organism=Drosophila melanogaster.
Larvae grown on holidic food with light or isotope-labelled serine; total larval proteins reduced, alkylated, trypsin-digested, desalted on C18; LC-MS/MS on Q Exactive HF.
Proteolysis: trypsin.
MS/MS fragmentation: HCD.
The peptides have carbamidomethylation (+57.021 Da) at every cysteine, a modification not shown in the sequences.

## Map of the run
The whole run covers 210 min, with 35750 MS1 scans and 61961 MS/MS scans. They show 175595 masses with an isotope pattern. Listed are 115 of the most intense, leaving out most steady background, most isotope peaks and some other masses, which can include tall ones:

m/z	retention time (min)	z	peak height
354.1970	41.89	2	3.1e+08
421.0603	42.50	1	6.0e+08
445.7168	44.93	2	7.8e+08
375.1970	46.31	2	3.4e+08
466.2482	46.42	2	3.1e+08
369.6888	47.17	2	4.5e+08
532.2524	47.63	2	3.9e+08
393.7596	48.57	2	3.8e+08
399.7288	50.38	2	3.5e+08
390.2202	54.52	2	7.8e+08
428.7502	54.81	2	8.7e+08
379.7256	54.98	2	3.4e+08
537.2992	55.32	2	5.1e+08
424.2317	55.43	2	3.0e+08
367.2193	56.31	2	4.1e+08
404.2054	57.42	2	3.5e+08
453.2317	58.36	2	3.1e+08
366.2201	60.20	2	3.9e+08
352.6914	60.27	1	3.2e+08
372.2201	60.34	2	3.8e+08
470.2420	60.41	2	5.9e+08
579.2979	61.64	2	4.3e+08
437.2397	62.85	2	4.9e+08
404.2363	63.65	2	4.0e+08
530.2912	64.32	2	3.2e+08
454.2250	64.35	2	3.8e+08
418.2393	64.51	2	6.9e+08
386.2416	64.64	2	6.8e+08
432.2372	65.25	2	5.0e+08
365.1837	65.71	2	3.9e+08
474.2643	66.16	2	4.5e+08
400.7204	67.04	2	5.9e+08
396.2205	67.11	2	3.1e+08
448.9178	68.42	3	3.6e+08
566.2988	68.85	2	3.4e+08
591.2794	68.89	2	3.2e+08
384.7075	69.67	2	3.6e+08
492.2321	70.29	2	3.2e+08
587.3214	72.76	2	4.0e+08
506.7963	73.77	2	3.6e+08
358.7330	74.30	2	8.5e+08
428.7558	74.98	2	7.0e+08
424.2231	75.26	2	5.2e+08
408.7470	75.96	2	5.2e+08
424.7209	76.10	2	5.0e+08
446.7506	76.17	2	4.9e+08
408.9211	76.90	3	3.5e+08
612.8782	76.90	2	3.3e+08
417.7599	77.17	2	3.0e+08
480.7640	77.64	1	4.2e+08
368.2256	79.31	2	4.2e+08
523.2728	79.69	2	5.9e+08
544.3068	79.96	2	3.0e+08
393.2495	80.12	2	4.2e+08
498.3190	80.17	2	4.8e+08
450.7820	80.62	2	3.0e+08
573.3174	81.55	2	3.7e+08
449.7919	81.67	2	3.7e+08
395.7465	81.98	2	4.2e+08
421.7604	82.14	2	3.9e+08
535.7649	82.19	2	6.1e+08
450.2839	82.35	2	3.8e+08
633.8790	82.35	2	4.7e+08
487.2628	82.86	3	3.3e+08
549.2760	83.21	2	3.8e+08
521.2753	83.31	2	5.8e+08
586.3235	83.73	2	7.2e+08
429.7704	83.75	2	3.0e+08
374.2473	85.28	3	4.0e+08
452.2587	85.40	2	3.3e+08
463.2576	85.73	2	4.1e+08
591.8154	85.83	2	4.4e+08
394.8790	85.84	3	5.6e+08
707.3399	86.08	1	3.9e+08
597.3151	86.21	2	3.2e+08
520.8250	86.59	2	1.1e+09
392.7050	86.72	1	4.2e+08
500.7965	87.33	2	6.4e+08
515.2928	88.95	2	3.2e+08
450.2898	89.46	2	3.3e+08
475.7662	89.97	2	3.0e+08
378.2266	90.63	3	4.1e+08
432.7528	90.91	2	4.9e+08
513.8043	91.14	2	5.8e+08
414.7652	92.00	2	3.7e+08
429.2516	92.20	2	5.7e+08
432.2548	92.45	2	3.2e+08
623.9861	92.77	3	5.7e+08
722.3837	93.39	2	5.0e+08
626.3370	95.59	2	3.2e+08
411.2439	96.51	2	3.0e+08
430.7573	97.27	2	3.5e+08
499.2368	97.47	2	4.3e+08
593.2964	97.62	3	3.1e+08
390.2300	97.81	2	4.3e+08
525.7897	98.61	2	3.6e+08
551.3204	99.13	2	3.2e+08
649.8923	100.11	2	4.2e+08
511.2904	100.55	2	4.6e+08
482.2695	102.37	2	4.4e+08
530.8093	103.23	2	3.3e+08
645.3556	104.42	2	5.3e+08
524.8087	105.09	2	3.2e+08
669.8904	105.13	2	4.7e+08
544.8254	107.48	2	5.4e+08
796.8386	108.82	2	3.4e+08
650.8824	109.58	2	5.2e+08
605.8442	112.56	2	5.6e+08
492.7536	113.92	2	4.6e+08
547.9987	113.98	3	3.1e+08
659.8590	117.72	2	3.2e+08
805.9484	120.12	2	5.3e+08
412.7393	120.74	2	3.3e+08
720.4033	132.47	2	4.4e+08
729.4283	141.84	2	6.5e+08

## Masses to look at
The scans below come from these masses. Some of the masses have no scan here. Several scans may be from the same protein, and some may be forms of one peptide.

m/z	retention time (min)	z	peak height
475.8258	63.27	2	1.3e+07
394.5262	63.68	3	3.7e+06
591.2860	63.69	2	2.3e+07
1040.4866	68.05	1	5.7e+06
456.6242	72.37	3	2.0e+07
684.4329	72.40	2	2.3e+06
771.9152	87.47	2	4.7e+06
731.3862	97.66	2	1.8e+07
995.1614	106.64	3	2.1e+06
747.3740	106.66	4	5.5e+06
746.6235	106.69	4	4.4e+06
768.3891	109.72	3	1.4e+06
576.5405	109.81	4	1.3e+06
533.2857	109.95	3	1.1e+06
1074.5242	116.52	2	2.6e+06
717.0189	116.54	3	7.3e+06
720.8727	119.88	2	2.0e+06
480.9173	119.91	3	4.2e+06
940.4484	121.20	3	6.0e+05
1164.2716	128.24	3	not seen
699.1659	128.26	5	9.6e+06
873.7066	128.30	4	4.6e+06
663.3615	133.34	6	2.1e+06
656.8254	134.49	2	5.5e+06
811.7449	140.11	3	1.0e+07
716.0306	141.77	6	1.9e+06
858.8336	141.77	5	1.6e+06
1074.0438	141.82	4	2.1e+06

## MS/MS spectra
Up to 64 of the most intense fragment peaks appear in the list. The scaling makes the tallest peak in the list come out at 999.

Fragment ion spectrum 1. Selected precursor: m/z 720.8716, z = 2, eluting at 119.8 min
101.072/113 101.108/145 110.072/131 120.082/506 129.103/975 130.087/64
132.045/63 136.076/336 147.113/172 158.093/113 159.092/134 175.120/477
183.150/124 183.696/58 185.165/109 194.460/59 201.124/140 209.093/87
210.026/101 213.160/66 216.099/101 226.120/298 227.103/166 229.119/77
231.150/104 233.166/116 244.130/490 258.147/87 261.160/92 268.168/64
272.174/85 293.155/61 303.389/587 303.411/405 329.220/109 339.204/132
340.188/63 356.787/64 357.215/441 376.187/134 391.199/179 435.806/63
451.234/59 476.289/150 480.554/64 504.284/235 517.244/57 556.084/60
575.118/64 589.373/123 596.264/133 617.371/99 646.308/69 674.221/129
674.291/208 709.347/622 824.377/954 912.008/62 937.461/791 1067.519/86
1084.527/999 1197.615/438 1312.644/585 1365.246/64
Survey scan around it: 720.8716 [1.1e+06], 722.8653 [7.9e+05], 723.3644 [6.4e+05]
Match: KDIFIDLNCFR
Reliability: confident
Next best: none found
From: Probable 2-oxoadipate dehydrogenase complex component E1 homolog (Oadh, Q9VA02)
Interpreted peaks:
- y1, 175.120
- y4, 596.264
- y5, 709.347
- y6, 824.377
- y7, 937.461
- y8, 1084.527
- y9, 1197.615
- y10, 1312.644
- b2, 244.130
- b3, 357.215
- b4, 504.284
- b5, 617.371
- y1-NH3, 158.093
- b2-H2O, 226.120
- b2-NH3, 227.103
- b3-H2O, 339.204
- b3-NH3, 340.188
- a1, 101.108
- a3, 329.220
- a4, 476.289
- a5, 589.373
- DI-CO internal, 201.124
- DI internal, 229.119
- IF-CO internal, 233.166
- IF internal, 261.160
- DIF internal, 376.187
- F immonium, 120.082

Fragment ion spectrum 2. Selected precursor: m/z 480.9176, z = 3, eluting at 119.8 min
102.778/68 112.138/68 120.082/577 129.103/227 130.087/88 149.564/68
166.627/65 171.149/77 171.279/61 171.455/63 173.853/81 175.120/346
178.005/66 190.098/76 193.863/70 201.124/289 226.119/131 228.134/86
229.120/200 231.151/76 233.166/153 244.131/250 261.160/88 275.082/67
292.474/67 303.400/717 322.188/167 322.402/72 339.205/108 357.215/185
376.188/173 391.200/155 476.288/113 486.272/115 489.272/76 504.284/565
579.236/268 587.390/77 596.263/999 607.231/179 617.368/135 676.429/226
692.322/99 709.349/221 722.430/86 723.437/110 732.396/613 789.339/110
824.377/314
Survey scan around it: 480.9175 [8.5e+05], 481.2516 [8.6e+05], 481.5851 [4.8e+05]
The same neutral mass as scan 1, in a different charge state and at about the same time. Recurring here: that scan's b2, b3, b4, b5, y1, y4, y5 and y6.
Match: KDIFIDLNCFR
Reliability: confident
Next best: none found
From: Probable 2-oxoadipate dehydrogenase complex component E1 homolog (Oadh, Q9VA02)
Interpreted peaks:
- y1, 175.120
- y2, 322.188
- y4, 596.263
- y5, 709.349
- y6, 824.377
- b2, 244.131
- b3, 357.215
- b4, 504.284
- b5, 617.368
- b6, 732.396
- y4-NH3, 579.236
- y5-NH3, 692.322
- b2-H2O, 226.119
- b3-H2O, 339.205
- b4-H2O, 486.272
- a4, 476.288
- DI-CO internal, 201.124
- LN internal, 228.134
- DI internal, 229.120
- IF-CO internal, 233.166
- IF internal, 261.160
- NC internal, 275.082
- DIF internal, 376.188
- DIFI internal, 489.272
- F immonium, 120.082

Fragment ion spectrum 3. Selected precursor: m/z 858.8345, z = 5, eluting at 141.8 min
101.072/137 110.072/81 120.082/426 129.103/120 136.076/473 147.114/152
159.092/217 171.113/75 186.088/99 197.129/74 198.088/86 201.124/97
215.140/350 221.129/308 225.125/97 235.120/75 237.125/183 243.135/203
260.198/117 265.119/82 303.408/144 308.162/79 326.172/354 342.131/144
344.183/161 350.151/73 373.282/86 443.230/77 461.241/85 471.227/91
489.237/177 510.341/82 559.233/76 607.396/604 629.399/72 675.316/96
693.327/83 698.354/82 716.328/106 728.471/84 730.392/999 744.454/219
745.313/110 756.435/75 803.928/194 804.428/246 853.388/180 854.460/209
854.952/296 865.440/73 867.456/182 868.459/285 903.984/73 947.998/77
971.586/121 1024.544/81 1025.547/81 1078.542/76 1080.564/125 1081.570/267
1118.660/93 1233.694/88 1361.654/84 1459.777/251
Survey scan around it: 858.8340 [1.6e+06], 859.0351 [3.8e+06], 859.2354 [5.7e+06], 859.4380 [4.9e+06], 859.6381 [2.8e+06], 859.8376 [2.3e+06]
Match: ELTYWDTGLDYSLLHYIGQQSVTFPEDFNIHPHLLK
Reliability: fairly confident
Next best: none found
From: Probable 2-oxoadipate dehydrogenase complex component E1 homolog (Oadh, Q9VA02)
Interpreted peaks:
- y1, 147.114
- y2, 260.198
- y3, 373.282
- y4, 510.341
- y5, 607.396
- y6, 744.454
- y8, 971.586
- y9, 1118.660
- y12, 1459.777
- y12++, 730.392
- y13++, 803.928
- y15++, 903.984
- b2, 243.135
- b3, 344.183
- b5, 693.327
- y1-H2O, 129.103
- b2-H2O, 225.125
- b3-H2O, 326.172
- b4-H2O, 489.237
- b5-H2O, 675.316
- a2, 215.140
- GL internal, 171.113
- GQ internal, 186.088
- SL internal, 201.124
- HP internal, 235.120
- TY-CO internal, 237.125
- TY internal, 265.119
- PED internal, 342.131
- YW internal, 350.151
- QQSV internal, 443.230
- PEDFNI internal, 716.328
- Q immonium, 101.072
- H immonium, 110.072
- F immonium, 120.082
- Y immonium, 136.076
- W immonium, 159.092
- y13++ iso1, 804.428

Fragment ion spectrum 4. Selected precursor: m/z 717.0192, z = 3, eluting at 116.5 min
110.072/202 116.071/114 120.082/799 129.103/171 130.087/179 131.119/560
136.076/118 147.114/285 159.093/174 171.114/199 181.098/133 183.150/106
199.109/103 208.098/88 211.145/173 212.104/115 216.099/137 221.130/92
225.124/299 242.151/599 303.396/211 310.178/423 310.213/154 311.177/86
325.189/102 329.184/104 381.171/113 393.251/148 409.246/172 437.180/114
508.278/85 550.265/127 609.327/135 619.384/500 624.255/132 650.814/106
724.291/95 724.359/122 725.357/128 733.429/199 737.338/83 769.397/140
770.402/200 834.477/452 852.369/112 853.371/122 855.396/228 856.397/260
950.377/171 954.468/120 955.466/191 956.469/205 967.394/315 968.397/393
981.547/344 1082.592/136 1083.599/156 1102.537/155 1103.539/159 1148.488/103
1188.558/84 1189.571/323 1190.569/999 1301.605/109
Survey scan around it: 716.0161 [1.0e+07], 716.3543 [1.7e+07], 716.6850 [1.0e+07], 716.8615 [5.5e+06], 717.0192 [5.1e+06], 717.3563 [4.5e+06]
Match: WGHNELDDPTFTNPLVYK via the M+3 peak
Reliability: confident
Next best: none found
From: Probable 2-oxoadipate dehydrogenase complex component E1 homolog (Oadh, Q9VA02)
Interpreted peaks:
- y1, 147.114
- y2, 310.178
- y3, 409.246
- y5, 619.384
- y6, 733.429
- y7, 834.477
- y8, 981.547
- y9, 1082.592
- b3, 381.171
- b5, 624.255
- b6, 737.338
- b7, 852.369
- b8, 967.394
- y1-H2O, 129.103
- y1-NH3, 130.087
- b8-NH3, 950.377
- PLV internal, 310.213
- NPL internal, 325.189
- H immonium, 110.072
- F immonium, 120.082
- Y immonium, 136.076
- W immonium, 159.093
- b7 iso1, 853.371
- b8 iso1, 968.397
- y9 iso1, 1083.599

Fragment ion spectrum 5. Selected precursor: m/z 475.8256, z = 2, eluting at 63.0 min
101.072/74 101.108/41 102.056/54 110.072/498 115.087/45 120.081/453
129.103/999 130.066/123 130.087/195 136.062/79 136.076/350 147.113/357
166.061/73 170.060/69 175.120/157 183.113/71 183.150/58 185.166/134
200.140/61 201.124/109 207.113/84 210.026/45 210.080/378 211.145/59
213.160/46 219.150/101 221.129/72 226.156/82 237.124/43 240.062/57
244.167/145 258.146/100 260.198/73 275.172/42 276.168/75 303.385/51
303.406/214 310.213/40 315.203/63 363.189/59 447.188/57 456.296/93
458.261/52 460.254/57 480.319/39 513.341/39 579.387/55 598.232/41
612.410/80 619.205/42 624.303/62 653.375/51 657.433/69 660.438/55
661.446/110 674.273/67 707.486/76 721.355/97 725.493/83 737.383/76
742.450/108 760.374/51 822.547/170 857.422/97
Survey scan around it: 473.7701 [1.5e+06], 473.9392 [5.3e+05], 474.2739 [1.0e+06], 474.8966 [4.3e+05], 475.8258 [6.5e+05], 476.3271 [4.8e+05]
Match: KPLVVVAPK
Reliability: confident
Next best: none found
From: Probable 2-oxoadipate dehydrogenase complex component E1 homolog (Oadh, Q9VA02)
Interpreted peaks:
- y1, 147.113
- y2, 244.167
- y3, 315.203
- y5, 513.341
- y6, 612.410
- y7, 725.493
- y8, 822.547
- b2, 226.156
- b7, 707.486
- y1-H2O, 129.103
- y1-NH3, 130.087
- b4-NH3++, 211.145
- b6-NH3++, 310.213
- a1, 101.108

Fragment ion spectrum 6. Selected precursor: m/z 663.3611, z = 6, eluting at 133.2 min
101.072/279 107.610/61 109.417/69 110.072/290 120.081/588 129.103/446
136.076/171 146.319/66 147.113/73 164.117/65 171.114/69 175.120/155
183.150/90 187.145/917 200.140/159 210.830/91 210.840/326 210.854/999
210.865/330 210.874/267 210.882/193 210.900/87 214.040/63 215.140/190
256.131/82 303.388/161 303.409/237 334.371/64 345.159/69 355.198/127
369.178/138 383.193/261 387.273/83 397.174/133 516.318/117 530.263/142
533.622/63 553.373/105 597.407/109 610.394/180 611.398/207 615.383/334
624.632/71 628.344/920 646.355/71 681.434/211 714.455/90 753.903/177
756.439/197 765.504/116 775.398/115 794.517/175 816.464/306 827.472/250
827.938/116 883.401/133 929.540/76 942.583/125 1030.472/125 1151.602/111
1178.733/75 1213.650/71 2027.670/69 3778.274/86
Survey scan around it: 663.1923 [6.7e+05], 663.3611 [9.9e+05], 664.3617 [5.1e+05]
Match: TLLRLPAATSTHEDFQPGTLFHNVLGDTIAKPEQVR via the M+2 peak
Reliability: fairly confident
Next best: none found
From: Probable 2-oxoadipate dehydrogenase complex component E1 homolog (Oadh, Q9VA02)
Interpreted peaks:
- y1, 175.120
- y5, 628.344
- y6, 756.439
- y7, 827.472
- y11, 1213.650
- y17+++, 646.355
- b2, 215.140
- b5, 597.407
- b7, 765.504
- b14++, 753.903
- y21-H2O++, 1151.602
- a2, 187.145
- PGT internal, 256.131
- KPE internal, 355.198
- Q immonium, 101.072
- H immonium, 110.072
- F immonium, 120.081

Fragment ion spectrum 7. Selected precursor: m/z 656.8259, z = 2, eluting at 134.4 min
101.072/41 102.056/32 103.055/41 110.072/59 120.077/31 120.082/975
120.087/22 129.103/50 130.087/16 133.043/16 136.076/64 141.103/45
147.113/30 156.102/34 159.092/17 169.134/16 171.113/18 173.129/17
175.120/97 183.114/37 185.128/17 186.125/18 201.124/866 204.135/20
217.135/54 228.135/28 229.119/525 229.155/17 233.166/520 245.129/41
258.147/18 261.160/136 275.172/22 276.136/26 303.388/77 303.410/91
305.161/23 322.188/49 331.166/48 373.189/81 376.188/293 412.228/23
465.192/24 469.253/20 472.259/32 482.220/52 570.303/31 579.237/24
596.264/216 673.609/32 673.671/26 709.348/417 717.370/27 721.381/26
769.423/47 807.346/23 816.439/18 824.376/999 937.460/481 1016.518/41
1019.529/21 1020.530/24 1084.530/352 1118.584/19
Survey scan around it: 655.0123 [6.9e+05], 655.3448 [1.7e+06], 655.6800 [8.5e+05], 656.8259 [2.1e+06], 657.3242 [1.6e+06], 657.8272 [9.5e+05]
Against scan 1, the neutral mass is about 128.09 Da lighter. Recurring here: scan 1's y1, y4, y5, y6, y7 and y8. Shifted by that mass: that scan's b3 to 229.119 (b2 here), b4 to 376.188 (b3 here).
Match: DIFIDLNCFR
Reliability: confident
Next best: none found
From: Probable 2-oxoadipate dehydrogenase complex component E1 homolog (Oadh, Q9VA02)
Interpreted peaks:
- y1, 175.120
- y2, 322.188
- y3, 482.220
- y4, 596.264
- y5, 709.348
- y6, 824.376
- y7, 937.460
- y8, 1084.530
- b2, 229.119
- b3, 376.188
- y2-NH3, 305.161
- y3-NH3, 465.192
- y4-NH3, 579.237
- y6-NH3, 807.346
- a2, 201.124
- LN internal, 228.135
- IF-CO internal, 233.166
- IF internal, 261.160
- F immonium, 120.082
- C(cam) immonium, 133.043

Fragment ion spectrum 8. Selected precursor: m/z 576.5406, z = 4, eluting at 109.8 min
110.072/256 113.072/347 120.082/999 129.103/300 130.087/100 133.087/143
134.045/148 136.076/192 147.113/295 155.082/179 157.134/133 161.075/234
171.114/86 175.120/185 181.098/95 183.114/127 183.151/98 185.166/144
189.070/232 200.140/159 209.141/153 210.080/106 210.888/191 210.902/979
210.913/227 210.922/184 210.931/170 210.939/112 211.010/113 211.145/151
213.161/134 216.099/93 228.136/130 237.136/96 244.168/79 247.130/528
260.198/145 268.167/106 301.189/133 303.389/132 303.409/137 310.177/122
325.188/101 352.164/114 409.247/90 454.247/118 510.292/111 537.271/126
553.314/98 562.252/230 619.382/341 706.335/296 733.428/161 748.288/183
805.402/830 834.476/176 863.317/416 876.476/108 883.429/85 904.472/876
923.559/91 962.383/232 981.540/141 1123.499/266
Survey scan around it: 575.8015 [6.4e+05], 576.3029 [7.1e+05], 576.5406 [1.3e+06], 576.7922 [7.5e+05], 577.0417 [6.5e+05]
Match: RWGHNELDDPTFTNPLVYK via the M+1 peak
Reliability: confident
Next best: none found
From: Probable 2-oxoadipate dehydrogenase complex component E1 homolog (Oadh, Q9VA02)
Interpreted peaks:
- y1, 147.113
- y2, 310.177
- y3, 409.247
- y5, 619.382
- y6, 733.428
- y7, 834.476
- y8, 981.540
- y15++, 883.429
- b4, 537.271
- b9, 1123.499
- b9++, 562.252
- y1-H2O, 129.103
- y1-NH3, 130.087
- NPL internal, 325.188
- H immonium, 110.072
- F immonium, 120.082
- Y immonium, 136.076

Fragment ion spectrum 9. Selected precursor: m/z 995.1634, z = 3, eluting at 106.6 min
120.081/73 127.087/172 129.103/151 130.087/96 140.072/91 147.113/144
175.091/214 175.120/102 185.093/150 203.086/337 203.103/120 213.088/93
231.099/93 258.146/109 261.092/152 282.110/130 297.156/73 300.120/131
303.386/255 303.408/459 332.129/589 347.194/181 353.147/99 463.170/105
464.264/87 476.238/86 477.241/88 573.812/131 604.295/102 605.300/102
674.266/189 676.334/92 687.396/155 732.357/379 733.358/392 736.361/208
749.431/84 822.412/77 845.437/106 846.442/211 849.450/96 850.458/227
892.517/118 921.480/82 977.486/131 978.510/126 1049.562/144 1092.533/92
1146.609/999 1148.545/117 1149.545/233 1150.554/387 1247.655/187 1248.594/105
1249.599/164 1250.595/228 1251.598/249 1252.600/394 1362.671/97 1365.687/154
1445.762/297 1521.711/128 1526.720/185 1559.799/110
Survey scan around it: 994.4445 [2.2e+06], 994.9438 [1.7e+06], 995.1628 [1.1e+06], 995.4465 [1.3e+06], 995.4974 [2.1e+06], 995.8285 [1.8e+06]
Match: ETSADGDSVNVHIVNPTTPAQYYHVLR
Reliability: fairly confident
Next best: none found
From: Probable 2-oxoadipate dehydrogenase complex component E1 homolog (Oadh, Q9VA02)
Interpreted peaks:
- y1, 175.120
- y5, 687.396
- y6, 850.458
- y7, 978.510
- y8, 1049.562
- y9, 1146.609
- y9++, 573.812
- y10, 1247.655
- y12, 1445.762
- y13, 1559.799
- b2, 231.099
- b2-H2O, 213.088
- b3-H2O, 300.120
- a2, 203.103
- PAQ internal, 297.156
- NVHI internal, 464.264

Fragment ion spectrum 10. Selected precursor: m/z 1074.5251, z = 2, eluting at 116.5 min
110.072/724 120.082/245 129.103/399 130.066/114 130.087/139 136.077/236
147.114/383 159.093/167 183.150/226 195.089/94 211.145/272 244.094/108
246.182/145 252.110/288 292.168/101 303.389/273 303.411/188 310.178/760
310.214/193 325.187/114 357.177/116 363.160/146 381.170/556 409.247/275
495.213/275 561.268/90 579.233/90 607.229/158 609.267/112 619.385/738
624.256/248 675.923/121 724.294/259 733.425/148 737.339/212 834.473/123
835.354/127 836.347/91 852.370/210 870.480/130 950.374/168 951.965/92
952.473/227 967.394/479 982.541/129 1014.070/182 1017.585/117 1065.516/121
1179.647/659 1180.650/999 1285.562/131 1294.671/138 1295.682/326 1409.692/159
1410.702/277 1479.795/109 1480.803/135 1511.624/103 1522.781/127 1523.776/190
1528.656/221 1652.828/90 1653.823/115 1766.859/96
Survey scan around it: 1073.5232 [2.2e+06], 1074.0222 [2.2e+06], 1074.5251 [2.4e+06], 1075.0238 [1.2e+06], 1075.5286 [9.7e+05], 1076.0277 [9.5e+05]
Match: WGHNELDDPTFTNPLVYK via the M+2 peak
Reliability: confident
Next best: none found
From: Probable 2-oxoadipate dehydrogenase complex component E1 homolog (Oadh, Q9VA02)
Interpreted peaks:
- y1, 147.114
- y2, 310.178
- y3, 409.247
- y5, 619.385
- y6, 733.425
- y7, 834.473
- y10, 1179.647
- y11, 1294.671
- y12, 1409.692
- y13, 1522.781
- y16++, 951.965
- b3, 381.170
- b4, 495.213
- b5, 624.256
- b6, 737.339
- b7, 852.370
- b8, 967.394
- y1-H2O, 129.103
- y1-NH3, 130.087
- y2-H2O, 292.168
- b3-H2O, 363.160
- b5-NH3, 607.229
- b8-NH3, 950.374
- PL-CO internal, 183.150
- GH internal, 195.089
- PL internal, 211.145
- NE internal, 244.094
- HN internal, 252.110
- PLV internal, 310.214
- NPL internal, 325.187
- NEL internal, 357.177
- PTFTN internal, 561.268
- H immonium, 110.072
- F immonium, 120.082
- Y immonium, 136.077
- W immonium, 159.093
- y16++ iso1, 952.473
- y10 iso1, 1180.650
- y11 iso1, 1295.682
- y12 iso1, 1410.702
- y13 iso1, 1523.776

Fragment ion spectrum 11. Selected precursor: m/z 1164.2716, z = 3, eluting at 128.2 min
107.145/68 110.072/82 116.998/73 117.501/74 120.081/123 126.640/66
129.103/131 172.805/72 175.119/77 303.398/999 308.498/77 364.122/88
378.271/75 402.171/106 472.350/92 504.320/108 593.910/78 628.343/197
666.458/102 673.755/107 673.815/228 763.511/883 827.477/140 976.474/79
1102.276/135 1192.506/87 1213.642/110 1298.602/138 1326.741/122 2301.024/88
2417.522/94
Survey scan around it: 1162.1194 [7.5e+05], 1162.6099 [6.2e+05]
Match: LPAATSTHEDFQPGTLFHNVLGDTIAKPEQVR via the M+1 peak
Reliability: tentative
Next best: none found
From: Probable 2-oxoadipate dehydrogenase complex component E1 homolog (Oadh, Q9VA02), if the peptide is right
Interpreted peaks:
- y1, 175.119
- y5, 628.343
- y7, 827.477
- y12, 1326.741
- b12, 1298.602
- H immonium, 110.072
- F immonium, 120.081

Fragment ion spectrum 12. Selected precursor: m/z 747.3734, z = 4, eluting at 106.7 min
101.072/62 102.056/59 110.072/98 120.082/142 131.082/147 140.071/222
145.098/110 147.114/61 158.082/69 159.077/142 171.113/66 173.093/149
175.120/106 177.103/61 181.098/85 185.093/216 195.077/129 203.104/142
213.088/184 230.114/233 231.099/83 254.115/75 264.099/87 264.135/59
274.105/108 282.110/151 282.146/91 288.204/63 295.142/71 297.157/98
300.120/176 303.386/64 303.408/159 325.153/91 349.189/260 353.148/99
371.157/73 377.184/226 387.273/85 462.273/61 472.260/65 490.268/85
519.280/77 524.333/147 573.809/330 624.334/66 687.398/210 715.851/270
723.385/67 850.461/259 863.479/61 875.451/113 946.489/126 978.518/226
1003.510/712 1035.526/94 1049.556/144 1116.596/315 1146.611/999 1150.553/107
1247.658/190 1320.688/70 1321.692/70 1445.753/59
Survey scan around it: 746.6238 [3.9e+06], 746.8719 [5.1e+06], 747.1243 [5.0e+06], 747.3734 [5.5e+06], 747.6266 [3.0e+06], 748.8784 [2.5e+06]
Match: ETSADGDSVNVHIVNPTTPAQYYHVLR via the M+3 peak
Reliability: tentative
Next best: ETSADGDSVN[Deamidated]VHIVNPTTPAQYYHVLR via the M+2 peak (doubtful); ETSADGDSVNVHIVN[Deamidated]PTTPAQYYHVLR via the M+2 peak (doubtful)
From: Probable 2-oxoadipate dehydrogenase complex component E1 homolog (Oadh, Q9VA02)
Interpreted peaks, taking the likeliest candidate:
- y1, 175.120
- y2, 288.204
- y3, 387.273
- y4, 524.333
- y5, 687.398
- y6, 850.461
- y7, 978.518
- y8, 1049.556
- y9, 1146.611
- y9++, 573.809
- y10, 1247.658
- y10++, 624.334
- y12, 1445.753
- y12++, 723.385
- b2, 231.099
- b2-H2O, 213.088
- b3-H2O, 300.120
- b4-H2O, 371.157
- a1, 102.056
- a2, 203.104
- SA-CO internal, 131.082
- SA internal, 159.077
- SAD internal, 274.105
- PAQ internal, 297.157
- Q immonium, 101.072
- H immonium, 110.072

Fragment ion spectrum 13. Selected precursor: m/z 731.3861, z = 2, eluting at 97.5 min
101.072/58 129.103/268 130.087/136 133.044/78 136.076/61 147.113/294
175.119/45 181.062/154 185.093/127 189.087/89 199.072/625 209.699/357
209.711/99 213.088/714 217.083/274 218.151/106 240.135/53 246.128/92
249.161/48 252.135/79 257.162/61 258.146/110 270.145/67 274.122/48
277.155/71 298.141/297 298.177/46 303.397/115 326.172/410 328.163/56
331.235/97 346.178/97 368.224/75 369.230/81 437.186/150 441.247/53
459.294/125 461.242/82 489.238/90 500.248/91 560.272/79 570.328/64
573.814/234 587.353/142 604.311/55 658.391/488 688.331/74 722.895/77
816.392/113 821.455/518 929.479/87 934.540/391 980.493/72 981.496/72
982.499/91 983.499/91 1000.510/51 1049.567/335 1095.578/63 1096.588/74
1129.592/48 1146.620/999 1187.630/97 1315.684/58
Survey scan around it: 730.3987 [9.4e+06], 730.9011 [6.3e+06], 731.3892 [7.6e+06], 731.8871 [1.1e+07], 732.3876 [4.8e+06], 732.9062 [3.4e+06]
Match: ESVPDLYAQQLAK
Reliability: confident
Next best: none found
From: Probable 2-oxoadipate dehydrogenase complex component E1 homolog (Oadh, Q9VA02)
Interpreted peaks:
- y1, 147.113
- y2, 218.151
- y3, 331.235
- y4, 459.294
- y5, 587.353
- y6, 658.391
- y7, 821.455
- y8, 934.540
- y9, 1049.567
- y10, 1146.620
- y10++, 573.814
- b2, 217.083
- y1-H2O, 129.103
- y1-NH3, 130.087
- y5-NH3, 570.328
- y10-NH3, 1129.592
- y12-NH3, 1315.684
- b2-H2O, 199.072
- b3-H2O, 298.141
- a2, 189.087
- PD-CO internal, 185.093
- PD internal, 213.088
- LY-CO internal, 249.161
- LY internal, 277.155
- PDL internal, 326.172
- AQQ internal, 328.163
- AQQL internal, 441.247
- PDLY internal, 489.238
- PDLYA internal, 560.272
- PDLYAQ internal, 688.331
- Q immonium, 101.072
- Y immonium, 136.076

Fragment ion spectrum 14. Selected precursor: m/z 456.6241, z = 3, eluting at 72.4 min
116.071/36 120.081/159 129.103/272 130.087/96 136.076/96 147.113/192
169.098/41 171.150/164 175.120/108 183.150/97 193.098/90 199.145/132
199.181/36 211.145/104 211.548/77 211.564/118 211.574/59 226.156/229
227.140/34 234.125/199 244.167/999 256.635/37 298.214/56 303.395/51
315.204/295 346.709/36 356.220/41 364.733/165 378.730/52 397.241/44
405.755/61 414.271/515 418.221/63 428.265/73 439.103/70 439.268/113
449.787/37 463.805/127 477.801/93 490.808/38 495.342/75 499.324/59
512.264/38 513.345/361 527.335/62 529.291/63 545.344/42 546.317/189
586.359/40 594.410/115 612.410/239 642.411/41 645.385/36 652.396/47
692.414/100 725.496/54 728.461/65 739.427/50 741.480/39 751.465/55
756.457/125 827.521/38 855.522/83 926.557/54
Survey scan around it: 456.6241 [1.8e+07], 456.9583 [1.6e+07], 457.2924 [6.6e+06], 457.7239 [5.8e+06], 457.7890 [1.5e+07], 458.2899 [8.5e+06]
Compared with scan 5, the neutral mass is about 417.21 Da heavier. The peaks in common include that scan's y1, y2, y3, y5, y6 and y7.
Match: NFRKPLVVVAPK
Reliability: confident
Next best: none found
From: Probable 2-oxoadipate dehydrogenase complex component E1 homolog (Oadh, Q9VA02)
Interpreted peaks:
- y1, 147.113
- y2, 244.167
- y3, 315.204
- y4, 414.271
- y5, 513.345
- y6, 612.410
- y7, 725.496
- b3, 418.221
- b4, 546.317
- b6, 756.457
- b6++, 378.730
- b7, 855.522
- b7++, 428.265
- b8++, 477.801
- b9++, 527.335
- y1-H2O, 129.103
- y1-NH3, 130.087
- y2-H2O, 226.156
- y2-NH3, 227.140
- y4-NH3, 397.241
- b4-NH3, 529.291
- b6-NH3, 739.427
- a2, 234.125
- a6, 728.461
- AP internal, 169.098
- VV-CO internal, 171.150
- PL-CO internal, 183.150
- VV internal, 199.145
- PL internal, 211.145
- VVV internal, 298.214
- RKPL internal, 495.342
- F immonium, 120.081

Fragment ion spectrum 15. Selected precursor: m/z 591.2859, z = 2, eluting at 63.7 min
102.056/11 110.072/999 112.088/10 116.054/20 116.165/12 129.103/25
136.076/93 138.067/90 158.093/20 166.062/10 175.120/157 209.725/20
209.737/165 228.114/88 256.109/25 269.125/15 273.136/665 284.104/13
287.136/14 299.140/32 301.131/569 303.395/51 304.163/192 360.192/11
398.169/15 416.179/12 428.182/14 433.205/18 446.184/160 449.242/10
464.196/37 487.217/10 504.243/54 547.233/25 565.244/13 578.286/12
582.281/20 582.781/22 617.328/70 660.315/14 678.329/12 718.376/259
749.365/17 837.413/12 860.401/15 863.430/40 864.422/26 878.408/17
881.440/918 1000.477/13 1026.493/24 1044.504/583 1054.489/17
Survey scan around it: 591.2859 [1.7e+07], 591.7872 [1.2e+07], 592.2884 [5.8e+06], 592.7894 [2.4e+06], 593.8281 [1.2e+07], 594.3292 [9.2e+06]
Match: HYYTLAEER
Reliability: confident
Next best: none found
From: Probable 2-oxoadipate dehydrogenase complex component E1 homolog (Oadh, Q9VA02)
Interpreted peaks:
- y1, 175.120
- y2, 304.163
- y3, 433.205
- y4, 504.243
- y5, 617.328
- y6, 718.376
- y7, 881.440
- y8, 1044.504
- b2, 301.131
- b3, 464.196
- b4, 565.244
- b5, 678.329
- b6, 749.365
- b7, 878.408
- y1-NH3, 158.093
- y2-NH3, 287.136
- y3-NH3, 416.179
- y4-NH3, 487.217
- y7-H2O, 863.430
- y8-H2O, 1026.493
- b3-H2O, 446.184
- b4-H2O, 547.233
- b5-H2O, 660.315
- b7-H2O, 860.401
- a2, 273.136
- parent-H2O++, 582.281
- YYT internal, 428.182
- YTLA internal, 449.242
- E immonium, 102.056
- H immonium, 110.072
- R-NH3 immonium, 112.088
- Y immonium, 136.076
- parent-H2O++ iso1, 582.781

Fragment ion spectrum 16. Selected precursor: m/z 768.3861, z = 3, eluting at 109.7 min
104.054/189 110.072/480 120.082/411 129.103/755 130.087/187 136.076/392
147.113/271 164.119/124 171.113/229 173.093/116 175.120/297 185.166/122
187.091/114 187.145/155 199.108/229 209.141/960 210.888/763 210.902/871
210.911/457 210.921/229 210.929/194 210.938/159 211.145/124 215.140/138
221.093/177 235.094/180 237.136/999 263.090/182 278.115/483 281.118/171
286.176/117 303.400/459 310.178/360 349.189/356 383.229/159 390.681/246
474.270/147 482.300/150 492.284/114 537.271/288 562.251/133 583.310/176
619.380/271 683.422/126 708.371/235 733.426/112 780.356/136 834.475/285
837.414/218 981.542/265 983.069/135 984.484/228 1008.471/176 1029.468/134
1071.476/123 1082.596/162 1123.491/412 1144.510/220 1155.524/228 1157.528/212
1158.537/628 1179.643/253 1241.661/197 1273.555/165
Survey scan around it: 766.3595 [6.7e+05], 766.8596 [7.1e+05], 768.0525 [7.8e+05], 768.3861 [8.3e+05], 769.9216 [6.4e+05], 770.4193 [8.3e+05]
Match: RWGHNELDDPTFTNPLVYK via the M+1 peak
Reliability: confident
Next best: none found
From: Probable 2-oxoadipate dehydrogenase complex component E1 homolog (Oadh, Q9VA02)
Interpreted peaks:
- y1, 147.113
- y2, 310.178
- y5, 619.380
- y6, 733.426
- y7, 834.475
- y8, 981.542
- y9, 1082.596
- y10, 1179.643
- b4, 537.271
- b6, 780.356
- b6++, 390.681
- b8, 1008.471
- b9, 1123.491
- b9++, 562.251
- y1-H2O, 129.103
- y1-NH3, 130.087
- H immonium, 110.072
- F immonium, 120.082
- Y immonium, 136.076

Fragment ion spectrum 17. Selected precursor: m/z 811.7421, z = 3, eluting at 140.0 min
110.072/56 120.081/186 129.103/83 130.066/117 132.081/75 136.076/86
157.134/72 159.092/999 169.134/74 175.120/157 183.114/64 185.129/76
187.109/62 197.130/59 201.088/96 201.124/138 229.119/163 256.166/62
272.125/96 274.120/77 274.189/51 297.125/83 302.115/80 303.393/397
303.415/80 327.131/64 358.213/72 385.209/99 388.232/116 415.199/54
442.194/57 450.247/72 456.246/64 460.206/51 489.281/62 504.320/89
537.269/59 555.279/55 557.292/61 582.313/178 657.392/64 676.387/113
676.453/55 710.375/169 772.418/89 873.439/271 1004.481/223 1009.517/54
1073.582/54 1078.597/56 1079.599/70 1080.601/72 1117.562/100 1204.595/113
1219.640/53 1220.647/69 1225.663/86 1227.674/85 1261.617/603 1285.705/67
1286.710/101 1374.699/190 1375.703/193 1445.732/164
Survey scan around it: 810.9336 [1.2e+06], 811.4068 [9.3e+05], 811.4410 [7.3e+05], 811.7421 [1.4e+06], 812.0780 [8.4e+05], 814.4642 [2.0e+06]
Match: IDWSTAEALAIGSLMYQGHNVR via the M+1 peak
Reliability: confident
Next best: none found
From: Probable 2-oxoadipate dehydrogenase complex component E1 homolog (Oadh, Q9VA02)
Interpreted peaks:
- y1, 175.120
- y2, 274.189
- y3, 388.232
- y5, 582.313
- y6, 710.375
- y7, 873.439
- y8, 1004.481
- y9, 1117.562
- y10, 1204.595
- y11, 1261.617
- y12, 1374.699
- y13, 1445.732
- y19++, 1009.517
- b2, 229.119
- b3, 415.199
- a2, 201.124
- AL-CO internal, 157.134
- AL internal, 185.129
- AE internal, 201.088
- ALA internal, 256.166
- AEA internal, 272.125
- WS internal, 274.120
- DW internal, 302.115
- AEAL internal, 385.209
- H immonium, 110.072
- Y immonium, 136.076
- W immonium, 159.092
- y12 iso1, 1375.703

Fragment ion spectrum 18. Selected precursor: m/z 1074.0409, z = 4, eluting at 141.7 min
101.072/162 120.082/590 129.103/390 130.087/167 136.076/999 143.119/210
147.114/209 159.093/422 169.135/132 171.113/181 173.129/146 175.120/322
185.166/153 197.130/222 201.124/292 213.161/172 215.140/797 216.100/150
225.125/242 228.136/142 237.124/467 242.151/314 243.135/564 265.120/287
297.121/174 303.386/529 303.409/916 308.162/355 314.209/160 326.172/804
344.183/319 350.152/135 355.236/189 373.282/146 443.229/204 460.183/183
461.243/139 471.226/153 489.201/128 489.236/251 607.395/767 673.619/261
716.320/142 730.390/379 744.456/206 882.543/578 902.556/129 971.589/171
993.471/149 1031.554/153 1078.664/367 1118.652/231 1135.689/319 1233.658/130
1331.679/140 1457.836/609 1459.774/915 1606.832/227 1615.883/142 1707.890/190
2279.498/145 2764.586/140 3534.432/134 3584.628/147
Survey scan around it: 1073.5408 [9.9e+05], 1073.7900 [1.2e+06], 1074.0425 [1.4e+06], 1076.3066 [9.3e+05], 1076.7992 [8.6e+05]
Match: ELTYWDTGLDYSLLHYIGQQSVTFPEDFNIHPHLLK via the M+3 peak
Reliability: leaning
Next best: ELTYWDTGLDYSLLHYIGQQ[Deamidated]SVTFPEDFNIHPHLLK via the M+2 peak (doubtful); ELTYWDTGLDYSLLHYIGQ[Deamidated]QSVTFPEDFNIHPHLLK via the M+2 peak (doubtful)
From: Probable 2-oxoadipate dehydrogenase complex component E1 homolog (Oadh, Q9VA02)
Interpreted peaks, taking the likeliest candidate:
- y1, 147.114
- y3, 373.282
- y5, 607.395
- y6, 744.456
- y8, 971.589
- y9, 1118.652
- y12, 1459.774
- y12++, 730.390
- y13, 1606.832
- y14, 1707.890
- b2, 243.135
- b3, 344.183
- y1-H2O, 129.103
- y1-NH3, 130.087
- b2-H2O, 225.125
- b3-H2O, 326.172
- b4-H2O, 489.236
- a2, 215.140
- GL-CO internal, 143.119
- GL internal, 171.113
- SL-CO internal, 173.129
- SL internal, 201.124
- QS internal, 216.100
- NI internal, 228.136
- TY-CO internal, 237.124
- TY internal, 265.120
- SLL internal, 314.209
- YW internal, 350.152
- QQSV internal, 443.229
- WDTG internal, 460.183
- FPED internal, 489.201
- Q immonium, 101.072
- F immonium, 120.082
- Y immonium, 136.076
- W immonium, 159.093

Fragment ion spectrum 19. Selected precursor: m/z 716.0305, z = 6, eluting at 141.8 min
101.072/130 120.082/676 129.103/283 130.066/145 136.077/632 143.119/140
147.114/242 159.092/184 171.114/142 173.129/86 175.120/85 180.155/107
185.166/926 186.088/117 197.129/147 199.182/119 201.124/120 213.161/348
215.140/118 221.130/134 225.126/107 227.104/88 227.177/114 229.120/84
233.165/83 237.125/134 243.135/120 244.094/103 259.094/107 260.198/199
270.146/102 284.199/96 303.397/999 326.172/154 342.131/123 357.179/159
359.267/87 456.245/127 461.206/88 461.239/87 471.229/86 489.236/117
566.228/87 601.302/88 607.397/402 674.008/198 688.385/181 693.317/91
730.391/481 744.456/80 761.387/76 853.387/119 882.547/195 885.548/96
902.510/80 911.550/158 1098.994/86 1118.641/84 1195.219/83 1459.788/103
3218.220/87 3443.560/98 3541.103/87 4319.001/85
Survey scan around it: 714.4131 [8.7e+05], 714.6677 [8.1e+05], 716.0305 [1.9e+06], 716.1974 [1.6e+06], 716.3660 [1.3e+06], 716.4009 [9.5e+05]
Match: ELTYWDTGLDYSLLHYIGQQSVTFPEDFNIHPHLLK via the M+1 peak
Reliability: tentative
Next best: none found
From: Probable 2-oxoadipate dehydrogenase complex component E1 homolog (Oadh, Q9VA02), if the peptide is right
Interpreted peaks:
- y1, 147.114
- y2, 260.198
- y5, 607.397
- y6, 744.456
- y12, 1459.788
- y12++, 730.391
- b2, 243.135
- y1-H2O, 129.103
- b2-H2O, 225.126
- b3-H2O, 326.172
- b4-H2O, 489.236
- a2, 215.140
- PED internal, 342.131
- TYWD internal, 566.228
- Q immonium, 101.072
- F immonium, 120.082
- Y immonium, 136.077
- W immonium, 159.092

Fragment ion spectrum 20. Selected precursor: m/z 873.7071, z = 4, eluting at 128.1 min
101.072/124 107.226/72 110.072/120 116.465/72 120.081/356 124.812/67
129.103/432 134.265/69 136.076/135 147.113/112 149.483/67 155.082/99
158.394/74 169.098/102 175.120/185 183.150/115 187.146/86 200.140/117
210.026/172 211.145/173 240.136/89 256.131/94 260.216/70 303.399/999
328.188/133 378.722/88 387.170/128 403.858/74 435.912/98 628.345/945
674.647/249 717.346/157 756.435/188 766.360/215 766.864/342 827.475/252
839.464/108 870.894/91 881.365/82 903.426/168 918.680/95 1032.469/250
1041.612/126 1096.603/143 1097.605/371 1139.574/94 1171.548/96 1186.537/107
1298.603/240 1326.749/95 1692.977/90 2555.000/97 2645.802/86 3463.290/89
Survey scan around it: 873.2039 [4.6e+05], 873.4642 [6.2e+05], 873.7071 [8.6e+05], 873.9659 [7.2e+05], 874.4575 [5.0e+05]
Match: LPAATSTHEDFQPGTLFHNVLGDTIAKPEQVR via the M+2 peak
Reliability: fairly confident
Next best: none found
From: Probable 2-oxoadipate dehydrogenase complex component E1 homolog (Oadh, Q9VA02)
Interpreted peaks:
- y1, 175.120
- y5, 628.345
- y6, 756.435
- y6++, 378.722
- y7, 827.475
- y9, 1041.612
- y12, 1326.749
- y20++, 1096.603
- b2, 211.145
- b12, 1298.603
- a2, 183.150
- PAA internal, 240.136
- PGT internal, 256.131
- Q immonium, 101.072
- H immonium, 110.072
- F immonium, 120.081

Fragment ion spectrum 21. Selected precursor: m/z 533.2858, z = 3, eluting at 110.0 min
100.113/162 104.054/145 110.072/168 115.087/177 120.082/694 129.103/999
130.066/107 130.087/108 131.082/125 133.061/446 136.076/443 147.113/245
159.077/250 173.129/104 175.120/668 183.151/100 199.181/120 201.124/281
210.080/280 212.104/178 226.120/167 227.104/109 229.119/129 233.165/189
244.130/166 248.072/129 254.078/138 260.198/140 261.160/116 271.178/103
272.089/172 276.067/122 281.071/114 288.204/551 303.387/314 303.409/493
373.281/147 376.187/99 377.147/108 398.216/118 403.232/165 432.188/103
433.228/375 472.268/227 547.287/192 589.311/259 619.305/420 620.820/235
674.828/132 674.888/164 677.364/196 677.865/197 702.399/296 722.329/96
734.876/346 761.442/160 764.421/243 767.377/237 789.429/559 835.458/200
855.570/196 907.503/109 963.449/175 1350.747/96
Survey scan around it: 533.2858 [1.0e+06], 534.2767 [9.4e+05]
Match: KDIFIDLNCFRR via the M+1 peak
Reliability: confident
Next best: none found
From: Probable 2-oxoadipate dehydrogenase complex component E1 homolog (Oadh, Q9VA02)
Interpreted peaks:
- y1, 175.120
- y6++, 433.228
- y8++, 547.287
- y9++, 620.820
- y10++, 677.364
- y11++, 734.876
- b2, 244.130
- y7-NH3, 963.449
- b2-H2O, 226.120
- b2-NH3, 227.104
- DIF internal, 376.187
- F immonium, 120.082
- y10++ iso1, 677.865

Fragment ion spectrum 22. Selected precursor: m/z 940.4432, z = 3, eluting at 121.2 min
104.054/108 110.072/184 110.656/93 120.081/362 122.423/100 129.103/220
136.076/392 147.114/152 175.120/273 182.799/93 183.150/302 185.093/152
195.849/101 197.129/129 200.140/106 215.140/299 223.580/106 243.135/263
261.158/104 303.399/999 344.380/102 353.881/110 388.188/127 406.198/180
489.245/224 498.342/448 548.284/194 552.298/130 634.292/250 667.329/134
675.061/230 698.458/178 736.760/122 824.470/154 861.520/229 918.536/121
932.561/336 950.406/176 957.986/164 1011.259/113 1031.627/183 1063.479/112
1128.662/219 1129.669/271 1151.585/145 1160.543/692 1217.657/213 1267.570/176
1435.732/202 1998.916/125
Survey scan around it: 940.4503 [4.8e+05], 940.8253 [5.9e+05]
Match: HAMLVDQQTNEMFIPLNSMEGGNGGK via the M+1 peak
Reliability: fairly confident
Next best: none found
From: Probable 2-oxoadipate dehydrogenase complex component E1 homolog (Oadh, Q9VA02)
Interpreted peaks:
- y1, 147.114
- y3, 261.158
- y6, 489.245
- y10, 950.406
- y11, 1063.479
- y12, 1160.543
- b5, 552.298
- b6, 667.329
- b11, 1267.570
- b11++, 634.292
- y1-H2O, 129.103
- M immonium, 104.054
- H immonium, 110.072
- F immonium, 120.081

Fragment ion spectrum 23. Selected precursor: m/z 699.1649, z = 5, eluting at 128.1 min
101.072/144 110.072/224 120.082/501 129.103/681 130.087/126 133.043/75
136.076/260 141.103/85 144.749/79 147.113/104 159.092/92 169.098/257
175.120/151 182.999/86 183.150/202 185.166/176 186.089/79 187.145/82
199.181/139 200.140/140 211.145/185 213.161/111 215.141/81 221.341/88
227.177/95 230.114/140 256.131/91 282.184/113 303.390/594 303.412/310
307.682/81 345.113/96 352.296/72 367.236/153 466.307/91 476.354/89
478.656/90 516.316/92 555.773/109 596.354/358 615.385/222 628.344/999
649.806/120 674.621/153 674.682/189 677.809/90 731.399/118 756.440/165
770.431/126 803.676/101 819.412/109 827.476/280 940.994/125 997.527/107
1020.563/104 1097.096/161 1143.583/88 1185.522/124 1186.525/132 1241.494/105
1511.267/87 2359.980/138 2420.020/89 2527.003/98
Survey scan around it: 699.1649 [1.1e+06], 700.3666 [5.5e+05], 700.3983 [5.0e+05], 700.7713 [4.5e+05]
Match: LPAATSTHEDFQPGTLFHNVLGDTIAKPEQVR via the M+2 peak
Reliability: leaning
Next best: LPAATSTHEDFQPGTLFHN[Deamidated]VLGDTIAKPEQVR via the M+1 peak (doubtful)
From: Probable 2-oxoadipate dehydrogenase complex component E1 homolog (Oadh, Q9VA02)
Interpreted peaks, taking the likeliest candidate:
- y1, 175.120
- y5, 628.344
- y6, 756.440
- y7, 827.476
- y14++, 770.431
- y20+++, 731.399
- b2, 211.145
- b3, 282.184
- b12++, 649.806
- a2, 183.150
- PGT internal, 256.131
- Q immonium, 101.072
- H immonium, 110.072
- F immonium, 120.082

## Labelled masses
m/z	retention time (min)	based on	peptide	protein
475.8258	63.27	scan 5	KPLVVVAPK	Oadh
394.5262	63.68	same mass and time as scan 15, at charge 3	HYYTLAEER	Oadh
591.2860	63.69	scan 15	HYYTLAEER	Oadh
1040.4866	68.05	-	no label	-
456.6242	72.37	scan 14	NFRKPLVVVAPK	Oadh
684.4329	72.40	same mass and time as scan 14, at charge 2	NFRKPLVVVAPK	Oadh
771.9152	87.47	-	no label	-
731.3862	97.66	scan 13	ESVPDLYAQQLAK	Oadh
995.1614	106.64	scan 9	ETSADGDSVNVHIVNPTTPAQYYHVLR	Oadh
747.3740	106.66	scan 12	ETSADGDSVNVHIVNPTTPAQYYHVLR via the M+3 peak (uncertain)	Oadh
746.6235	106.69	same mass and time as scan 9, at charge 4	ETSADGDSVNVHIVNPTTPAQYYHVLR	Oadh
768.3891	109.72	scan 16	RWGHNELDDPTFTNPLVYK via the M+1 peak	Oadh
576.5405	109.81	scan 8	RWGHNELDDPTFTNPLVYK via the M+1 peak	Oadh
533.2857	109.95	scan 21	KDIFIDLNCFRR via the M+1 peak	Oadh
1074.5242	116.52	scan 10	WGHNELDDPTFTNPLVYK via the M+2 peak	Oadh
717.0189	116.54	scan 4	WGHNELDDPTFTNPLVYK via the M+3 peak	Oadh
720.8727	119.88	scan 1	KDIFIDLNCFR	Oadh
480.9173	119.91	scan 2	KDIFIDLNCFR	Oadh
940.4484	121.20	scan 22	HAMLVDQQTNEMFIPLNSMEGGNGGK via the M+1 peak	Oadh
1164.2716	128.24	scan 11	LPAATSTHEDFQPGTLFHNVLGDTIAKPEQVR via the M+1 peak (uncertain)	Oadh, if the peptide is right
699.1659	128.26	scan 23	LPAATSTHEDFQPGTLFHNVLGDTIAKPEQVR via the M+2 peak (uncertain)	Oadh
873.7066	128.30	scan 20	LPAATSTHEDFQPGTLFHNVLGDTIAKPEQVR via the M+2 peak	Oadh
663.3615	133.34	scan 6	TLLRLPAATSTHEDFQPGTLFHNVLGDTIAKPEQVR via the M+2 peak	Oadh
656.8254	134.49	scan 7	DIFIDLNCFR	Oadh
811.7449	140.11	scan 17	IDWSTAEALAIGSLMYQGHNVR via the M+1 peak	Oadh
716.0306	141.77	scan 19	ELTYWDTGLDYSLLHYIGQQSVTFPEDFNIHPHLLK via the M+1 peak (uncertain)	Oadh, if the peptide is right
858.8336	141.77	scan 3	ELTYWDTGLDYSLLHYIGQQSVTFPEDFNIHPHLLK	Oadh
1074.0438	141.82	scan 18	ELTYWDTGLDYSLLHYIGQQSVTFPEDFNIHPHLLK via the M+3 peak (uncertain)	Oadh

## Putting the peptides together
- Scans 1, 2, 3, 4, 5, 6, 7, 8, 9, 10, 12, 13, 14, 15, 16, 17, 18, 20, 21, 22 and 23: 15 peptides of Probable 2-oxoadipate dehydrogenase complex component E1 homolog (Oadh, Q9VA02). These scans cover residues 421-450, 456-468, 519-554, 570-591, 606-631, 725-751, 757-804 and 813-821 of its 919 residues. Scans 11 and 19 may belong here too.